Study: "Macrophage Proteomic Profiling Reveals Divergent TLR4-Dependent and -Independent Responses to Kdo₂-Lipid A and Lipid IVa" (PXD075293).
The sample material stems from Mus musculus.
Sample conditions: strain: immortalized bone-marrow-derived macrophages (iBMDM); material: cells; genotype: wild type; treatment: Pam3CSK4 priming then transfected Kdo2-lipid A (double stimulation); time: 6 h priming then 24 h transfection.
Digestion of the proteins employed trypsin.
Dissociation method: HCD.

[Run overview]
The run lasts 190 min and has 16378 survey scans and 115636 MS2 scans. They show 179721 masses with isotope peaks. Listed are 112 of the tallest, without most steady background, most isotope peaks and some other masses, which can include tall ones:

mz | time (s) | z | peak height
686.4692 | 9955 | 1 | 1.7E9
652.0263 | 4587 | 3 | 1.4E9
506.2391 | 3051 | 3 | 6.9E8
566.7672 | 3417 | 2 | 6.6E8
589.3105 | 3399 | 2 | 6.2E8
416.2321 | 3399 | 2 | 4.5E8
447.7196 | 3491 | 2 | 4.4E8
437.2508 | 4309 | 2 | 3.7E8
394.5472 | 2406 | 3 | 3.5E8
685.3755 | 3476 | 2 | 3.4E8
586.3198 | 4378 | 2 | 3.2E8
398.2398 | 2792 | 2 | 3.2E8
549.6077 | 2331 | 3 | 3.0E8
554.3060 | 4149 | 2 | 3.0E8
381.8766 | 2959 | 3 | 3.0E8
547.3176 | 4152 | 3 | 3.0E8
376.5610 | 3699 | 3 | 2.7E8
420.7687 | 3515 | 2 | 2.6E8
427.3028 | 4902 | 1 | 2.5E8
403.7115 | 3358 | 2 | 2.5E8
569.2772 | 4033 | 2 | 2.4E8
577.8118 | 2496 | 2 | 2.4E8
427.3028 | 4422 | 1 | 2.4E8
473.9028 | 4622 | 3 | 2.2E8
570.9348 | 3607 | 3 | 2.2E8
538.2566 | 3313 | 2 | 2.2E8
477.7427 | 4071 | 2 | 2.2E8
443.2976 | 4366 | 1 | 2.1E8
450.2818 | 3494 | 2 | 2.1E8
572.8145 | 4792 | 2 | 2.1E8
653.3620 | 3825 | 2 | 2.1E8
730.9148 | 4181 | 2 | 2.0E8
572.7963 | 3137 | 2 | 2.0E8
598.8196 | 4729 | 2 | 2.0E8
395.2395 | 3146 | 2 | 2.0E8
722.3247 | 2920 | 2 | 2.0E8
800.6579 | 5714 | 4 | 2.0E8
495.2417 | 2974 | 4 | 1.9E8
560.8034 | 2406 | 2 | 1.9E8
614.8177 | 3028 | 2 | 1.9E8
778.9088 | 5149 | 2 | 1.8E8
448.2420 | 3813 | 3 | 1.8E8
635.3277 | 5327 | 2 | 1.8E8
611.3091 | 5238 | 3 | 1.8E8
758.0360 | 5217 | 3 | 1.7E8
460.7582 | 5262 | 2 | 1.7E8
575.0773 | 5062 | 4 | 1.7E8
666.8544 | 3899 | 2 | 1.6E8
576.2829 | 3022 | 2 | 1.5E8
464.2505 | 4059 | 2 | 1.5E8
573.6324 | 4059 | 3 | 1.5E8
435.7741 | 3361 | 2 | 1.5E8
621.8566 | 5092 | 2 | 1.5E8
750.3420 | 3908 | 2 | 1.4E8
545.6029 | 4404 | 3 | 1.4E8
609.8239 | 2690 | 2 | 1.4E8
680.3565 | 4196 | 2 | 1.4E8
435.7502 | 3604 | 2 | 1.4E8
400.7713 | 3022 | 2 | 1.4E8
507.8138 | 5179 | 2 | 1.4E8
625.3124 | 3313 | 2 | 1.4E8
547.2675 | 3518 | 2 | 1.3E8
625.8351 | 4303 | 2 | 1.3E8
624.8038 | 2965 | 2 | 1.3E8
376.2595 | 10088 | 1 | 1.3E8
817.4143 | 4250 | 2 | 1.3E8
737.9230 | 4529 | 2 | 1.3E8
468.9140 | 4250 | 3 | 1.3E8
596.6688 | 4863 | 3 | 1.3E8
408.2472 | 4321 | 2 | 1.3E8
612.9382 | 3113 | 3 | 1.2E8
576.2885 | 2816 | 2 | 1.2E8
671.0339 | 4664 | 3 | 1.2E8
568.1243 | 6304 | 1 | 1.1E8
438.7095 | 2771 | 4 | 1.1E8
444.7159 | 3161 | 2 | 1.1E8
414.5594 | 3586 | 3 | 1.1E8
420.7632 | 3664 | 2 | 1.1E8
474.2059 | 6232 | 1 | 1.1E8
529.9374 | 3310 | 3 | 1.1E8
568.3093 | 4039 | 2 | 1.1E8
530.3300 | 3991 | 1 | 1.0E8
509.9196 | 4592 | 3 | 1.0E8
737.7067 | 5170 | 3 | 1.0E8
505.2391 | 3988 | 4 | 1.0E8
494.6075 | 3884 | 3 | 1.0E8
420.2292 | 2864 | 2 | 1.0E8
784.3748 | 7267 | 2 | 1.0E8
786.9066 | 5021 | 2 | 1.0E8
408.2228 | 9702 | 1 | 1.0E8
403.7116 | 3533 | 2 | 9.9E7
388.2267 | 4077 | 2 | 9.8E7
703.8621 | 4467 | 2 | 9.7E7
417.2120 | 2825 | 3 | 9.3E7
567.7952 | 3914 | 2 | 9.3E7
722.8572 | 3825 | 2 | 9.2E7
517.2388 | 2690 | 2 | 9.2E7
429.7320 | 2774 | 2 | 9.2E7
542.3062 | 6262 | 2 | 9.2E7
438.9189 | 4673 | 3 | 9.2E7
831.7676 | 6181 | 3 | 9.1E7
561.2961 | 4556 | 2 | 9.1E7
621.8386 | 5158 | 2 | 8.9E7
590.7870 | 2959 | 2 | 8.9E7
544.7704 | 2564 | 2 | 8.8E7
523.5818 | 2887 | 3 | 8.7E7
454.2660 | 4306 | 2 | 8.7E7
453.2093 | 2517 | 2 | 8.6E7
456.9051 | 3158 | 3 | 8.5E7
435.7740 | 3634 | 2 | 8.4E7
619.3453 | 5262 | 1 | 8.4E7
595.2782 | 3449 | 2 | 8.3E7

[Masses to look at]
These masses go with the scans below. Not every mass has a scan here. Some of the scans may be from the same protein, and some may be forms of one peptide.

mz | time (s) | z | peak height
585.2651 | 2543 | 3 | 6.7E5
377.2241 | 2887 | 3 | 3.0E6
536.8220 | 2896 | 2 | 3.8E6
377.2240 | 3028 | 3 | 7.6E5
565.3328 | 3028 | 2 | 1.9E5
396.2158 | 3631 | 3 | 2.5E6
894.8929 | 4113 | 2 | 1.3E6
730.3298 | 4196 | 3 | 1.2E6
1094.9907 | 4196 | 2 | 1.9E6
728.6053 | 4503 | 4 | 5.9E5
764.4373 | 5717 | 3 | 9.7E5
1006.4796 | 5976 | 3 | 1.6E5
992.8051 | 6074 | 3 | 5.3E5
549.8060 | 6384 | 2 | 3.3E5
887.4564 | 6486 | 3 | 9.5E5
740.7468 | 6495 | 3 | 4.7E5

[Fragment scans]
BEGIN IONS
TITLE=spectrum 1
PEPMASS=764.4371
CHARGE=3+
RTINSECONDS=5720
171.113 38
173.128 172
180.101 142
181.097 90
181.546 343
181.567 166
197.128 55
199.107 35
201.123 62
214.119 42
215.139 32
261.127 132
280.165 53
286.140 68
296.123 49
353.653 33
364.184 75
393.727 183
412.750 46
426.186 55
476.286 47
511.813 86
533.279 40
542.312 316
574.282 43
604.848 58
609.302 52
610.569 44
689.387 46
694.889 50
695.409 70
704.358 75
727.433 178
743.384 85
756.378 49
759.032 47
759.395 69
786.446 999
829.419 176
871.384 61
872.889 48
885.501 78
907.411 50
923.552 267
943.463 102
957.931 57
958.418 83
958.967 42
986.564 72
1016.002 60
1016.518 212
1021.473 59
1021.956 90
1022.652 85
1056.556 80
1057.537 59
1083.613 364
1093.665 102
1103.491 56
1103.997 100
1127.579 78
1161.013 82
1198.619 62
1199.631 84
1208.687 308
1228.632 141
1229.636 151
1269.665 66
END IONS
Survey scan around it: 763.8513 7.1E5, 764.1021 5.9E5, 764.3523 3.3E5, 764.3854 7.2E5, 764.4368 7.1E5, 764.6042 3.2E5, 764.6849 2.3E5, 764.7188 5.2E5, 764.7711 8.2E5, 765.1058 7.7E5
Assignments:
* 171.113 = internal LG
* 173.128 = internal TV-CO
* 181.097 = internal PT-H2O
* 197.128 = internal VP
* 199.107 = internal PT
* 201.123 = internal TV
* 214.119 = internal NV
* 215.139 = internal TL
* 286.140 = internal LGD
* 393.727 = y7^2
* 412.750 = b8^2
* 476.286 = y4
* 511.813 = b10^2
* 542.312 = y10^2
* 604.848 = b12^2
* 689.387 = y6
* 694.889 = b14-H2O^2
* 727.433 = b7
* 786.446 = y7
* 885.501 = y8
* 923.552 = b9
* 986.564 = y9
* 1083.613 = y10
* 1093.665 = b11
* 1198.619 = y11
* 1199.631 = y11 isotope
* 1208.687 = b12
* 1269.665 = y12
Proposed sequence: KTLLGDVPVVADPTVPNVTVTR
Probability: 99%
Source protein: Rho GDP-dissociation inhibitor 2 (Arhgdib, Q61599)

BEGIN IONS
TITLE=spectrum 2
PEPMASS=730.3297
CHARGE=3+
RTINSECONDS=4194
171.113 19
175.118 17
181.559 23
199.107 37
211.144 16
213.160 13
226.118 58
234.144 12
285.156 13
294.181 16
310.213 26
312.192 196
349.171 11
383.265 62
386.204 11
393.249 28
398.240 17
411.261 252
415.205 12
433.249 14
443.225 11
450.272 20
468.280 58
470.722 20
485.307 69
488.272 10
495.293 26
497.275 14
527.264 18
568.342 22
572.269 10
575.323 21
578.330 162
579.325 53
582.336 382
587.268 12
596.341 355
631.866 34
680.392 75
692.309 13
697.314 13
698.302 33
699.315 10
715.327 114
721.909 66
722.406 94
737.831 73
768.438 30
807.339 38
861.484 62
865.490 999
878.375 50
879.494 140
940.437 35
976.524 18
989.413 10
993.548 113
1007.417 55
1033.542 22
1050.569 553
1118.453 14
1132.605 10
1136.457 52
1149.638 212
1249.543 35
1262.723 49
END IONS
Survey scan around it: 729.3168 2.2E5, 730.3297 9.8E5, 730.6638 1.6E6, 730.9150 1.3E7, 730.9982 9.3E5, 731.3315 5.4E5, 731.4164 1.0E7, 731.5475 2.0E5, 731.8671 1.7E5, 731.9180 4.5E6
Assignments:
* 234.144 = y2
* 349.171 = y3
* 470.722 = b8^2
* 527.264 = b9^2
* 587.268 = b5
* 692.309 = y6
* 697.314 = b6-H2O
* 698.302 = b6-NH3
* 715.327 = b6
* 737.831 = y13^2
* 807.339 = y7
* 878.375 = y8
* 940.437 = b8
* 989.413 = y9-H2O
* 1007.417 = y9
* 1118.453 = y10-H2O
* 1136.457 = y10
* 1249.543 = y11
Proposed sequence: (ac)-TEKDAQPQLEEADDDLDSK
Probability: 90%
Source protein: Rho GDP-dissociation inhibitor 2 (Arhgdib, Q61599)

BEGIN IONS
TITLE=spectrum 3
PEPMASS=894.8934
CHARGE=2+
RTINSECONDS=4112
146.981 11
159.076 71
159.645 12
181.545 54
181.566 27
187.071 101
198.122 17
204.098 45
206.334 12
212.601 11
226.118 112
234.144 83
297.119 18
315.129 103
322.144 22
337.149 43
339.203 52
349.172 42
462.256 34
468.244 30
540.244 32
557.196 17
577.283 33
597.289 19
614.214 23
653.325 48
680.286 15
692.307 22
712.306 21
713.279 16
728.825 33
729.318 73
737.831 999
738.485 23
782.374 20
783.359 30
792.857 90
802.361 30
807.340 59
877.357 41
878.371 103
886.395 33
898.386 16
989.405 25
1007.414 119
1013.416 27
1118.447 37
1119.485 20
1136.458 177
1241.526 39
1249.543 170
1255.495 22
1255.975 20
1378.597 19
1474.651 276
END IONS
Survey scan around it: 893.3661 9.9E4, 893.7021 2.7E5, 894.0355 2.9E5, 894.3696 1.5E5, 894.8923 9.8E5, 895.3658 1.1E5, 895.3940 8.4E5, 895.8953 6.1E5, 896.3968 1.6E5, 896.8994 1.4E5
Relative to scan 2, this peptide measures about 400.20 Da lighter. Recurring here: that scan's y3, y6, y7, y8, y9, y10, y11 and y13^2. Shifted by that mass: scan 2's b5 to 187.071 (b2 here), b6 to 315.129 (b3 here), b8 to 540.244 (b5 here).
Assignments:
* 159.076 = a2
* 187.071 = b2
* 198.122 = internal QP-CO
* 226.118 = internal QP
* 234.144 = y2
* 297.119 = b3-H2O
* 315.129 = b3
* 339.203 = internal PQL
* 349.172 = y3
* 462.256 = y4
* 468.244 = internal PQLE
* 540.244 = b5
* 577.283 = y5
* 597.289 = internal PQLEE
* 653.325 = b6
* 692.307 = y6
* 728.825 = y13-H2O^2
* 729.318 = y13-NH3^2
* 737.831 = y13^2
* 782.374 = b7
* 792.857 = y14-H2O^2
* 807.340 = y7
* 878.371 = y8
* 989.405 = y9-H2O
* 1007.414 = y9
* 1118.447 = y10-H2O
* 1136.458 = y10
* 1249.543 = y11
* 1474.651 = y13
Proposed sequence: DAQPQLEEADDDLDSK
Probability: 99%
Source protein: Rho GDP-dissociation inhibitor 2 (Arhgdib, Q61599)

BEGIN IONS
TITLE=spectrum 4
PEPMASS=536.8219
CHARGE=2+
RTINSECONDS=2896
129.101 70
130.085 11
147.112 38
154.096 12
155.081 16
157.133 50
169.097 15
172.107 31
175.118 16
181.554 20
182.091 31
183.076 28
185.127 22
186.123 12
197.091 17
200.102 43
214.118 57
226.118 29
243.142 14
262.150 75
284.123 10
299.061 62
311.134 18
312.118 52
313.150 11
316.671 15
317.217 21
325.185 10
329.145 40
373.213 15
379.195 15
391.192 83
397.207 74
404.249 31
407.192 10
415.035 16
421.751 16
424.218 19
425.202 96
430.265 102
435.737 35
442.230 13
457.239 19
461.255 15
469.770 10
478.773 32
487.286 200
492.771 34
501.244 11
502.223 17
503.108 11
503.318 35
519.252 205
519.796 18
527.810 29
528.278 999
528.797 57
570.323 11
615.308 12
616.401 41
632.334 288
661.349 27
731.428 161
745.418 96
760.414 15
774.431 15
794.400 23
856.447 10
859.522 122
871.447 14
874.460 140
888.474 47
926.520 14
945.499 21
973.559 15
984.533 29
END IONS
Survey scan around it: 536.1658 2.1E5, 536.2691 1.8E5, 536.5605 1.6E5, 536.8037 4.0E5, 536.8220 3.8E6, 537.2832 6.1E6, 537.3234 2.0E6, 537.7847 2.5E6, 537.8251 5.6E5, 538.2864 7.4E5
Assignments:
* 129.101 = y1-H2O
* 130.085 = y1-NH3
* 147.112 = y1
* 186.123 = a2
* 197.091 = b2-NH3
* 214.118 = b2
* 317.217 = y3
* 325.185 = b3-NH3
* 404.249 = y4
* 421.751 = y8-NH3^2
* 430.265 = y8^2
* 457.239 = b4
* 478.773 = y9-NH3^2
* 487.286 = y9^2
* 503.318 = y5
* 527.810 = precursor-H2O^2
* 570.323 = b5
* 616.401 = y6
* 731.428 = y7
* 859.522 = y8
* 926.520 = b9
* 973.559 = y9
Proposed sequence: VNKDIVSGLK
Probability: 99%
Source protein: Rho GDP-dissociation inhibitor 2 (Arhgdib, Q61599)

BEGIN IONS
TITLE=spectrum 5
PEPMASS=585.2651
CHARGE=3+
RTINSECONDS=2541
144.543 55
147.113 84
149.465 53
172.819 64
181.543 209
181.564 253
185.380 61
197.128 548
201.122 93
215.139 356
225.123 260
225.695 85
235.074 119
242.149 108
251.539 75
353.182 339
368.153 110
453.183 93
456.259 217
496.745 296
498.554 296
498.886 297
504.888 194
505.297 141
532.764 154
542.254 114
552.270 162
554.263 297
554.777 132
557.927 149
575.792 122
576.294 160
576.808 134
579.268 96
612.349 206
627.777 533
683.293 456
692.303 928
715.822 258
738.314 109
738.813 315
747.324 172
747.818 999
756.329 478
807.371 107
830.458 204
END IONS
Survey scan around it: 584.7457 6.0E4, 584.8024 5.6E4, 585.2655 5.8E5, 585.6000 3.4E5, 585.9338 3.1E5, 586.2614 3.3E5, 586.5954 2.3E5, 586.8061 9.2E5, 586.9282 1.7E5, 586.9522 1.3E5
Assignments:
* 147.113 = y1
* 201.122 = internal SL
* 215.139 = a2
* 225.123 = b2-H2O
* 242.149 = internal LQ
* 353.182 = b3-H2O
* 496.745 = y8^2
* 554.263 = y9^2
* 579.268 = precursor-H2O^3
* 627.777 = y10^2
* 683.293 = y11-H2O^2
* 692.303 = y11^2
* 747.324 = y12-H2O^2
* 747.818 = y12-NH3^2
* 756.329 = y12^2
* 807.371 = y7
Proposed sequence: ELQEM(ox)DK(cam)DDESLTK
Probability: 60%
Alternative assignments: ELQEM(ox)D(cam)KDDESLTK (5%); other (35%)
The peaks do not settle the modification site.
Source protein: Rho GDP-dissociation inhibitor 2 (Arhgdib, Q61599), if the peptide is right

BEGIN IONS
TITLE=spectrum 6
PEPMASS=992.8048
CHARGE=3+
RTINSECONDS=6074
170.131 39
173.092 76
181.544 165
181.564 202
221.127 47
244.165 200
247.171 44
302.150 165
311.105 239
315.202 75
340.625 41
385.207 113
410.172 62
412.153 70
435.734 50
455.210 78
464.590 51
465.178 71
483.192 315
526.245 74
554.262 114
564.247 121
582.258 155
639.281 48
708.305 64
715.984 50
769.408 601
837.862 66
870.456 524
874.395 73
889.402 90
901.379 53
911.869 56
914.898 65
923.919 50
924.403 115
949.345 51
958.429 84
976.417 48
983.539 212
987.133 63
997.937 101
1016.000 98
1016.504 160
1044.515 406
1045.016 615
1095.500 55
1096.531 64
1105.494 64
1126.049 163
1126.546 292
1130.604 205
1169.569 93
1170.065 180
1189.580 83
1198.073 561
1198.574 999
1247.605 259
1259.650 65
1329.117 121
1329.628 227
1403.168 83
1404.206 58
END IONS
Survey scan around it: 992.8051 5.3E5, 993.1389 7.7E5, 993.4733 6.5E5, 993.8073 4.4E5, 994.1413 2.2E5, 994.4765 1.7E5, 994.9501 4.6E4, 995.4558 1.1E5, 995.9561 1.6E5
Assignments:
* 173.092 = b2
* 244.165 = y2
* 302.150 = b3-H2O
* 311.105 = internal FM(diox)
* 315.202 = y3
* 385.207 = y7^2
* 410.172 = internal FM(diox)V
* 412.153 = internal TFM(diox)
* 435.734 = y8^2
* 455.210 = internal PVEE
* 465.178 = b4-H2O
* 483.192 = b4
* 554.262 = a5
* 564.247 = b5-H2O
* 582.258 = b5
* 639.281 = b6
* 708.305 = b7-H2O
* 769.408 = y7
* 870.456 = y8
* 914.898 = b16-H2O^2
* 983.539 = y9
* 987.133 = precursor-NH3^3
* 1016.000 = y17^2
* 1016.504 = y17^2 isotope
* 1044.515 = y18^2
* 1045.016 = y18^2 isotope
* 1095.500 = b19-H2O^2
* 1126.049 = y19^2
* 1126.546 = y19^2 isotope
* 1130.604 = y10
* 1169.569 = y20^2
* 1170.065 = y20^2 isotope
* 1198.073 = y21^2
* 1198.574 = y21^2 isotope
* 1247.605 = y22^2
* 1259.650 = y11
* 1329.117 = y23^2
* 1329.628 = y23^2 isotope
Proposed sequence: ATFM(diox)VGSYGPRPEEYEFLTPVEEAPK
Probability: 90%
Source protein: Rho GDP-dissociation inhibitor 2 (Arhgdib, Q61599)

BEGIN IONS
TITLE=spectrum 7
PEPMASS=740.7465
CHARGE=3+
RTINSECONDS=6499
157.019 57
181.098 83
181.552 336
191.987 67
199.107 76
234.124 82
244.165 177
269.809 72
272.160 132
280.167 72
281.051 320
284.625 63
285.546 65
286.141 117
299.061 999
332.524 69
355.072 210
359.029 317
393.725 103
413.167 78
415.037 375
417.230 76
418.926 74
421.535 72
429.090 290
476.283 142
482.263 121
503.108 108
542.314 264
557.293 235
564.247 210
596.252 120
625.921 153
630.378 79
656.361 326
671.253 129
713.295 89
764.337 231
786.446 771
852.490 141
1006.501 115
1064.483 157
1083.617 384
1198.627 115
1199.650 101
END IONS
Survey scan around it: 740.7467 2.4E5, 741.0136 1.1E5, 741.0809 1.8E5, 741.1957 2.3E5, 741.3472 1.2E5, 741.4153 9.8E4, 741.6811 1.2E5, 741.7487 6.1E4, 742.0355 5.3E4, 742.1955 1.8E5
Assignments:
* 244.165 = a2
* 272.160 = b2
* 286.141 = internal LGD
* 393.725 = y7^2
* 476.283 = y4
* 482.263 = internal PVVAD
* 542.314 = y10^2
* 557.293 = b5
* 656.361 = b6
* 786.446 = y7
* 852.490 = b8
* 1083.617 = y10
Proposed sequence: (cam)-TLLGDVPVVADPTVPNVTVTR
Probability: 35%
Alternative assignments: other (65%)
Source protein: Rho GDP-dissociation inhibitor 2 (Arhgdib, Q61599), if the peptide is right

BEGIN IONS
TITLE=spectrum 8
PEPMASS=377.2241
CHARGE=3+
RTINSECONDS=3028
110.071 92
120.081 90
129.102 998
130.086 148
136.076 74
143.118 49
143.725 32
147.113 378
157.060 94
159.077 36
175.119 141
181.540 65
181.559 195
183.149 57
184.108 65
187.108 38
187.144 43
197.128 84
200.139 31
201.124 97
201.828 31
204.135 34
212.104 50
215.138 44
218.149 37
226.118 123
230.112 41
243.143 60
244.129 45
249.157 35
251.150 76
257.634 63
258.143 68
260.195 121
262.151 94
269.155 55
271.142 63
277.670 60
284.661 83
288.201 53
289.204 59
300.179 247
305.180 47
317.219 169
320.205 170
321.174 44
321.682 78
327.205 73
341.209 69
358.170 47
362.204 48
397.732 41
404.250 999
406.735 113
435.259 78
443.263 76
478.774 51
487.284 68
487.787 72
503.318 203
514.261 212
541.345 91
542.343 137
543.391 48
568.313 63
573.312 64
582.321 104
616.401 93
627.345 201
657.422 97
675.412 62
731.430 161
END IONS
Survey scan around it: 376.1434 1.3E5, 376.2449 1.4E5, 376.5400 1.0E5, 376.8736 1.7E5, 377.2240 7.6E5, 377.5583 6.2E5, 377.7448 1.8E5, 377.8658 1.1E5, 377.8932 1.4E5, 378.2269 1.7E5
Relative to scan 4, this peptide measures about 57.02 Da heavier. Recurring here: that scan's y1, y3, y4, y5, y6, y7 and y9^2. Moved by the same mass: that scan's b2 to 271.142, b4 to 514.261, b5 to 627.345.
Assignments:
* 129.102 = a1
* 130.086 = y1-NH3
* 147.113 = y1
* 187.108 = internal VS
* 243.143 = a2
* 244.129 = internal KD
* 257.634 = b4^2
* 258.143 = internal SGL
* 260.195 = y2
* 271.142 = b2
* 317.219 = y3
* 358.170 = internal NKD
* 404.250 = y4
* 478.774 = y9-NH3^2
* 487.284 = y9^2
* 487.787 = y9^2 isotope
* 503.318 = y5
* 514.261 = b4
* 616.401 = y6
* 627.345 = b5
* 731.430 = y7
Proposed sequence: (cam)-VNKDIVSGLK
Probability: 90%
Source protein: Rho GDP-dissociation inhibitor 2 (Arhgdib, Q61599)

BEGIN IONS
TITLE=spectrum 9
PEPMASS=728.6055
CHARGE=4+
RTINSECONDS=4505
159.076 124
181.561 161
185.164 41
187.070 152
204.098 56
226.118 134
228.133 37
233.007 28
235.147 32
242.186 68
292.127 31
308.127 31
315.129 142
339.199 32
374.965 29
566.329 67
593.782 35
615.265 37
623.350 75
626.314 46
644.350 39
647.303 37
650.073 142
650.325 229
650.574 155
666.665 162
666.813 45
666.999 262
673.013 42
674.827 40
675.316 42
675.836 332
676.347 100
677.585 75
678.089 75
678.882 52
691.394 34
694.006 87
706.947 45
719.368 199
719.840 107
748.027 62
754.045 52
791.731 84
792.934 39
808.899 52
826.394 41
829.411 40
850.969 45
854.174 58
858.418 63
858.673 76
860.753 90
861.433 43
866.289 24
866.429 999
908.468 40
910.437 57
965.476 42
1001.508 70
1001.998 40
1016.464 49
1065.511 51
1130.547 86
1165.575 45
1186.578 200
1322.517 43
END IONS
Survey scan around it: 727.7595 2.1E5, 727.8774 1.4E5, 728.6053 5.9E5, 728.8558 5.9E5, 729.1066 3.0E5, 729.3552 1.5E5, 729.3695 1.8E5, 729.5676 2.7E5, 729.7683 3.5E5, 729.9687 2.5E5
Assignments:
* 159.076 = a2
* 187.070 = b2
* 235.147 = y4^2
* 315.129 = b3
* 339.199 = internal PQL
* 566.329 = y5
* 650.073 = y22^4
* 650.325 = y22^4 isotope
* 650.574 = y22^4 2nd isotope
* 678.882 = y11^2
* 792.934 = y13^2
* 866.429 = y22^3
* 965.476 = y16^2
* 1065.511 = y18^2
* 1186.578 = y20^2
Proposed sequence: DAQPQLEEADDDLDSKLNYK(cam)PPPQK
Probability: 15%
Alternative assignments: DAQPQLEEADDDLDSK(cam)LNYKPPPQK (15%); other (70%)
The peaks do not settle the modification site.
Source protein: Rho GDP-dissociation inhibitor 2 (Arhgdib, Q61599), if the peptide is right

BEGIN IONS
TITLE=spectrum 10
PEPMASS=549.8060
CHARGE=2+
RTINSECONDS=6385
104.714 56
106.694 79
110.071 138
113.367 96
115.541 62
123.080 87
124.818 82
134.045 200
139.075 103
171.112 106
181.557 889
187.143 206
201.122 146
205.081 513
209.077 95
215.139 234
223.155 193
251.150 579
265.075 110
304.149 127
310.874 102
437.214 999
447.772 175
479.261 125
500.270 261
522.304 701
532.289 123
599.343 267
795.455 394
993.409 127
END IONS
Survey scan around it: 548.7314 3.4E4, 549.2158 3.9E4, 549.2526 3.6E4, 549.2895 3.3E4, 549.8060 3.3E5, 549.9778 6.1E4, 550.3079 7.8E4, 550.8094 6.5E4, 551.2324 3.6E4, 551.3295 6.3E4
Assignments:
* 134.045 = y1
* 187.143 = a2
* 205.081 = y2
* 215.139 = b2
* 304.149 = y3
* 500.270 = b5
* 599.343 = b6
* 795.455 = b8
Proposed sequence: TLLGDVPVVAD
Probability: 99%
Source protein: Rho GDP-dissociation inhibitor 2 (Arhgdib, Q61599)

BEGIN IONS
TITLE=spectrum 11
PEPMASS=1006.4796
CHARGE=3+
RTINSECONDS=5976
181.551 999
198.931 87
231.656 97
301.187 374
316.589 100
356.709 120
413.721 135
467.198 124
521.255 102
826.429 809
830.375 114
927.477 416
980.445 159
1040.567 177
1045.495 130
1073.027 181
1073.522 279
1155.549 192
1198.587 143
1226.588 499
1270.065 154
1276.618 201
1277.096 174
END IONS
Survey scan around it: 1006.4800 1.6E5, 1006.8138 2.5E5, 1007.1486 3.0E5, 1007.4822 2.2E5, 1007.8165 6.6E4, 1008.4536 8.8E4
Assignments:
* 301.187 = y2
* 413.721 = y7^2
* 467.198 = b4
* 826.429 = y7
* 927.477 = y8
* 1040.567 = y9
* 1073.027 = y18^2
* 1073.522 = y18^2 isotope
* 1226.588 = y21^2
Proposed sequence: ATFM(ox)VGSYGPRPEEYEFLTPVEEAPK(cam)
Probability: 30%
Alternative assignments: other (70%)
Source protein: Rho GDP-dissociation inhibitor 2 (Arhgdib, Q61599), if the peptide is right

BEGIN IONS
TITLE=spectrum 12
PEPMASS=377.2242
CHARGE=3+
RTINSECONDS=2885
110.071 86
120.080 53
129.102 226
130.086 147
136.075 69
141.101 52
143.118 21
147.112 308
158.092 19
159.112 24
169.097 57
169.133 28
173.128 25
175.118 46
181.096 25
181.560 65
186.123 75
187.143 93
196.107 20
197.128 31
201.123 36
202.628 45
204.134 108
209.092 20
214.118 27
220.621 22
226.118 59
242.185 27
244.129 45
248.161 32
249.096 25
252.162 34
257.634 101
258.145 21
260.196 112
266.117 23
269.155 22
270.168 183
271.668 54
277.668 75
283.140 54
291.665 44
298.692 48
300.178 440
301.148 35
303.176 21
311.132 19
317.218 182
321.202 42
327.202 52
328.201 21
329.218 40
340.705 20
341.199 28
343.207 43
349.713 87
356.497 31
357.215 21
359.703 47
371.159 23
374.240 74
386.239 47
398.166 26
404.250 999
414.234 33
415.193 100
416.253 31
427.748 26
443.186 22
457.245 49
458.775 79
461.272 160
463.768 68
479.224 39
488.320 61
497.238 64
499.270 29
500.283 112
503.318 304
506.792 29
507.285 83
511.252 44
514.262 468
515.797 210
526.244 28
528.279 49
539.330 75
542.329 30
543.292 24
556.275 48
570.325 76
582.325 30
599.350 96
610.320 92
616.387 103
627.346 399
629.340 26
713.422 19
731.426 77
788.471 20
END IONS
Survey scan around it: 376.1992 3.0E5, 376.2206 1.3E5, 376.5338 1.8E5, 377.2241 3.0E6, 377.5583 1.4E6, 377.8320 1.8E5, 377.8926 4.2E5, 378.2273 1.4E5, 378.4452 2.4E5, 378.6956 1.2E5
The same precursor as scan 8, but 2 min earlier. A modification may sit on another residue here, which would move the fragments between the two sites. Recurring here: scan 8's b4^2, b5, y1, y2, y3, y4, y5 and y7.
Assignments:
* 129.102 = y1-H2O
* 130.086 = y1-NH3
* 147.112 = y1
* 159.112 = y3^2
* 186.123 = a2
* 196.107 = b2-H2O
* 202.628 = y4^2
* 214.118 = b2
* 226.118 = internal VSG-H2O
* 242.185 = y2-H2O
* 244.129 = internal VSG
* 252.162 = y5^2
* 257.634 = b4^2
* 258.145 = internal SGL
* 260.196 = y2
* 301.148 = internal K(cam)D
* 317.218 = y3
* 357.215 = y7-H2O^2
* 386.239 = y4-H2O
* 404.250 = y4
* 414.234 = internal K(cam)DI
* 415.193 = internal NK(cam)D
* 458.775 = y8^2
* 497.238 = b4-NH3
* 503.318 = y5
* 506.792 = y9-H2O^2
* 507.285 = y9-NH3^2
* 514.262 = b4
* 515.797 = y9^2
* 528.279 = internal NK(cam)DI
* 599.350 = a5
* 610.320 = b5-NH3
* 627.346 = b5
* 713.422 = y7-H2O
* 731.426 = y7
Proposed sequence: VNK(cam)DIVSGLK
Probability: 70%
Alternative assignments: other (30%)
Source protein: Rho GDP-dissociation inhibitor 2 (Arhgdib, Q61599), if the peptide is right

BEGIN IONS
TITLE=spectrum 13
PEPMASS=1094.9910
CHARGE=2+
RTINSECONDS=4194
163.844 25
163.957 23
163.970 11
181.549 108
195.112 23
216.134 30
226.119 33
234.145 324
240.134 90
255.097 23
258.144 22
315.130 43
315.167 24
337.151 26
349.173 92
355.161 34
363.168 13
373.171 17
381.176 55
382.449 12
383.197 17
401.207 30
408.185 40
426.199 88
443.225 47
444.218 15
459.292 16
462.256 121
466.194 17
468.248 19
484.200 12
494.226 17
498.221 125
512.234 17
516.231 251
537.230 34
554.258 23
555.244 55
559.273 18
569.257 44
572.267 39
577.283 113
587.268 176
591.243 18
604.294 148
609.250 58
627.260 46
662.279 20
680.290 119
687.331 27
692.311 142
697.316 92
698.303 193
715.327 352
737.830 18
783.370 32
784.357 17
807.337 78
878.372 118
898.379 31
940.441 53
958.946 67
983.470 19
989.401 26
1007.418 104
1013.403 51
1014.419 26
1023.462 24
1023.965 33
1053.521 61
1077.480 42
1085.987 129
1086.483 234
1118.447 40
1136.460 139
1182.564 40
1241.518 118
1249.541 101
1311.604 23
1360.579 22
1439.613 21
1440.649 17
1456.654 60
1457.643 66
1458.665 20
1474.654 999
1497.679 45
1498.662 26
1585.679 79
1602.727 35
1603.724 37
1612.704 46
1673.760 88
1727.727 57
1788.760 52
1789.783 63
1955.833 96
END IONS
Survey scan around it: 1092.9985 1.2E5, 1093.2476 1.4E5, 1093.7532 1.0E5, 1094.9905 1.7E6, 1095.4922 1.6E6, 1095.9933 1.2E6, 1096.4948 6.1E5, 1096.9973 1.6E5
The same neutral mass as scan 2, at another charge and at about the same time. Shared peaks include scan 2's y3, y6, y7, y8, y9, y10, y11 and y13^2.
Assignments:
* 216.134 = y2-H2O
* 226.119 = internal QP
* 234.145 = y2
* 240.134 = internal EK-H2O
* 255.097 = b2-H2O
* 258.144 = internal EK
* 315.130 = internal DAQ
* 315.167 = internal KDA
* 349.173 = y3
* 355.161 = internal EKD-H2O
* 373.171 = internal EKD
* 383.197 = b3-H2O
* 401.207 = b3
* 443.225 = internal KDAQ
* 462.256 = y4
* 468.248 = internal PQLE
* 498.221 = b4-H2O
* 516.231 = b4
* 559.273 = y5-H2O
* 569.257 = b5-H2O
* 577.283 = y5
* 587.268 = b5
* 687.331 = a6
* 692.311 = y6
* 697.316 = b6-H2O
* 698.303 = b6-NH3
* 715.327 = b6
* 737.830 = y13^2
* 807.337 = y7
* 878.372 = y8
* 940.441 = b8
* 958.946 = y17^2
* 989.401 = y9-H2O
* 1007.418 = y9
* 1023.462 = y18^2
* 1023.965 = y18^2 isotope
* 1053.521 = b9
* 1085.987 = precursor-H2O^2
* 1086.483 = precursor-NH3^2
* 1118.447 = y10-H2O
* 1136.460 = y10
* 1182.564 = b10
* 1249.541 = y11
* 1311.604 = b11
* 1360.579 = y12-NH3
* 1456.654 = y13-H2O
* 1457.643 = y13-NH3
* 1474.654 = y13
* 1497.679 = b13
* 1585.679 = y14-NH3
* 1602.727 = y14
* 1603.724 = y14 isotope
* 1612.704 = b14
* 1673.760 = y15
* 1727.727 = b15
* 1955.833 = b17
Proposed sequence: (ac)-TEKDAQPQLEEADDDLDSK
Probability: 99%
Source protein: Rho GDP-dissociation inhibitor 2 (Arhgdib, Q61599)

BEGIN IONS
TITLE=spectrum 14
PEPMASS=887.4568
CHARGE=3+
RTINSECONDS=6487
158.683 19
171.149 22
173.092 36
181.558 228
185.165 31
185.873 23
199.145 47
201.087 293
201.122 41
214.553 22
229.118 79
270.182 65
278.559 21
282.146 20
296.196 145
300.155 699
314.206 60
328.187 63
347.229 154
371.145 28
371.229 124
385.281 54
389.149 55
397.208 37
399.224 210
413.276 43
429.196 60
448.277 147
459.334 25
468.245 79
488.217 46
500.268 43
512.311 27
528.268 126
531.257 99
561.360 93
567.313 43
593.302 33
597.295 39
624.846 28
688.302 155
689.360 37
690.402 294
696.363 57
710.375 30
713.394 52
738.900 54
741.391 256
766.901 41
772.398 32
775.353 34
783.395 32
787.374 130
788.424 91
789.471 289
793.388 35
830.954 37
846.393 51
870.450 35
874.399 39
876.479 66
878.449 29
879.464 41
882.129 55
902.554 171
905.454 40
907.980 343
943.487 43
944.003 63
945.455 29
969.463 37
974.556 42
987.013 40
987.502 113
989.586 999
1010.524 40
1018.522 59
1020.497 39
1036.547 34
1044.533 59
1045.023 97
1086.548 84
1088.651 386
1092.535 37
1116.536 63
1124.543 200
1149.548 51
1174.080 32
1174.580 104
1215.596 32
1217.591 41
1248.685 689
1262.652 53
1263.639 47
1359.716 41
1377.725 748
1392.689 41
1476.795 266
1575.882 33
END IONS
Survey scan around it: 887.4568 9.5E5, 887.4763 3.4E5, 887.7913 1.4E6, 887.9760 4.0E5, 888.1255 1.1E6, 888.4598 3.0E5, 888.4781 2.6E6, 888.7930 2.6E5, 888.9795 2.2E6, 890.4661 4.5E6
Assignments:
* 201.122 = b2
* 296.196 = b3-H2O
* 314.206 = b3
* 385.281 = a4
* 413.276 = b4
* 459.334 = y4
* 775.353 = b7
* 830.954 = y15^2
* 846.393 = b8
* 907.980 = y17^2
* 943.487 = y18^2
* 974.556 = y9
* 987.013 = y19^2
* 1044.533 = y20^2
* 1124.543 = y21^2
* 1174.080 = y22^2
Proposed sequence: LSLVC(cam)DSAPGPITM(ox)DLTGDLEALKK
Probability: 90%
Source protein: Rho GDP-dissociation inhibitor 2 (Arhgdib, Q61599)

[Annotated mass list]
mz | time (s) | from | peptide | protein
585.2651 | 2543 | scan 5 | ELQEM(ox)DK(cam)DDESLTK (uncertain) | Arhgdib, if the peptide is right
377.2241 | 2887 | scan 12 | VNK(cam)DIVSGLK (uncertain) | Arhgdib, if the peptide is right
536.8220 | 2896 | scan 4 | VNKDIVSGLK | Arhgdib
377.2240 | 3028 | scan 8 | (cam)-VNKDIVSGLK | Arhgdib
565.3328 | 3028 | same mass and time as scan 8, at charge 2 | (cam)-VNKDIVSGLK | Arhgdib
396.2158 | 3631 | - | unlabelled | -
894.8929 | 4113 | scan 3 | DAQPQLEEADDDLDSK | Arhgdib
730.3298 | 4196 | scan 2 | (ac)-TEKDAQPQLEEADDDLDSK | Arhgdib
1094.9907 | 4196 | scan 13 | (ac)-TEKDAQPQLEEADDDLDSK | Arhgdib
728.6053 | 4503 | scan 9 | DAQPQLEEADDDLDSKLNYK(cam)PPPQK (only a guess) | Arhgdib, if the peptide is right
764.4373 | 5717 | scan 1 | KTLLGDVPVVADPTVPNVTVTR | Arhgdib
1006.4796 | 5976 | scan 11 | ATFM(ox)VGSYGPRPEEYEFLTPVEEAPK(cam) (only a guess) | Arhgdib, if the peptide is right
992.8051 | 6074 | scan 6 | ATFM(diox)VGSYGPRPEEYEFLTPVEEAPK | Arhgdib
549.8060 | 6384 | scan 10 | TLLGDVPVVAD | Arhgdib
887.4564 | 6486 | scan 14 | LSLVC(cam)DSAPGPITM(ox)DLTGDLEALKK | Arhgdib
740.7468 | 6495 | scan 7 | (cam)-TLLGDVPVVADPTVPNVTVTR (only a guess) | Arhgdib, if the peptide is right

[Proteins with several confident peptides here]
- Scans 1, 2, 3, 4, 6, 8, 10, 13 and 14: 7 peptides of Rho GDP-dissociation inhibitor 2 (Arhgdib, Q61599). These scans cover residues 2-20, 49-95, 114-123 and 138-163 of its 200 residues. Scans 5, 7, 9, 11 and 12 may belong here too.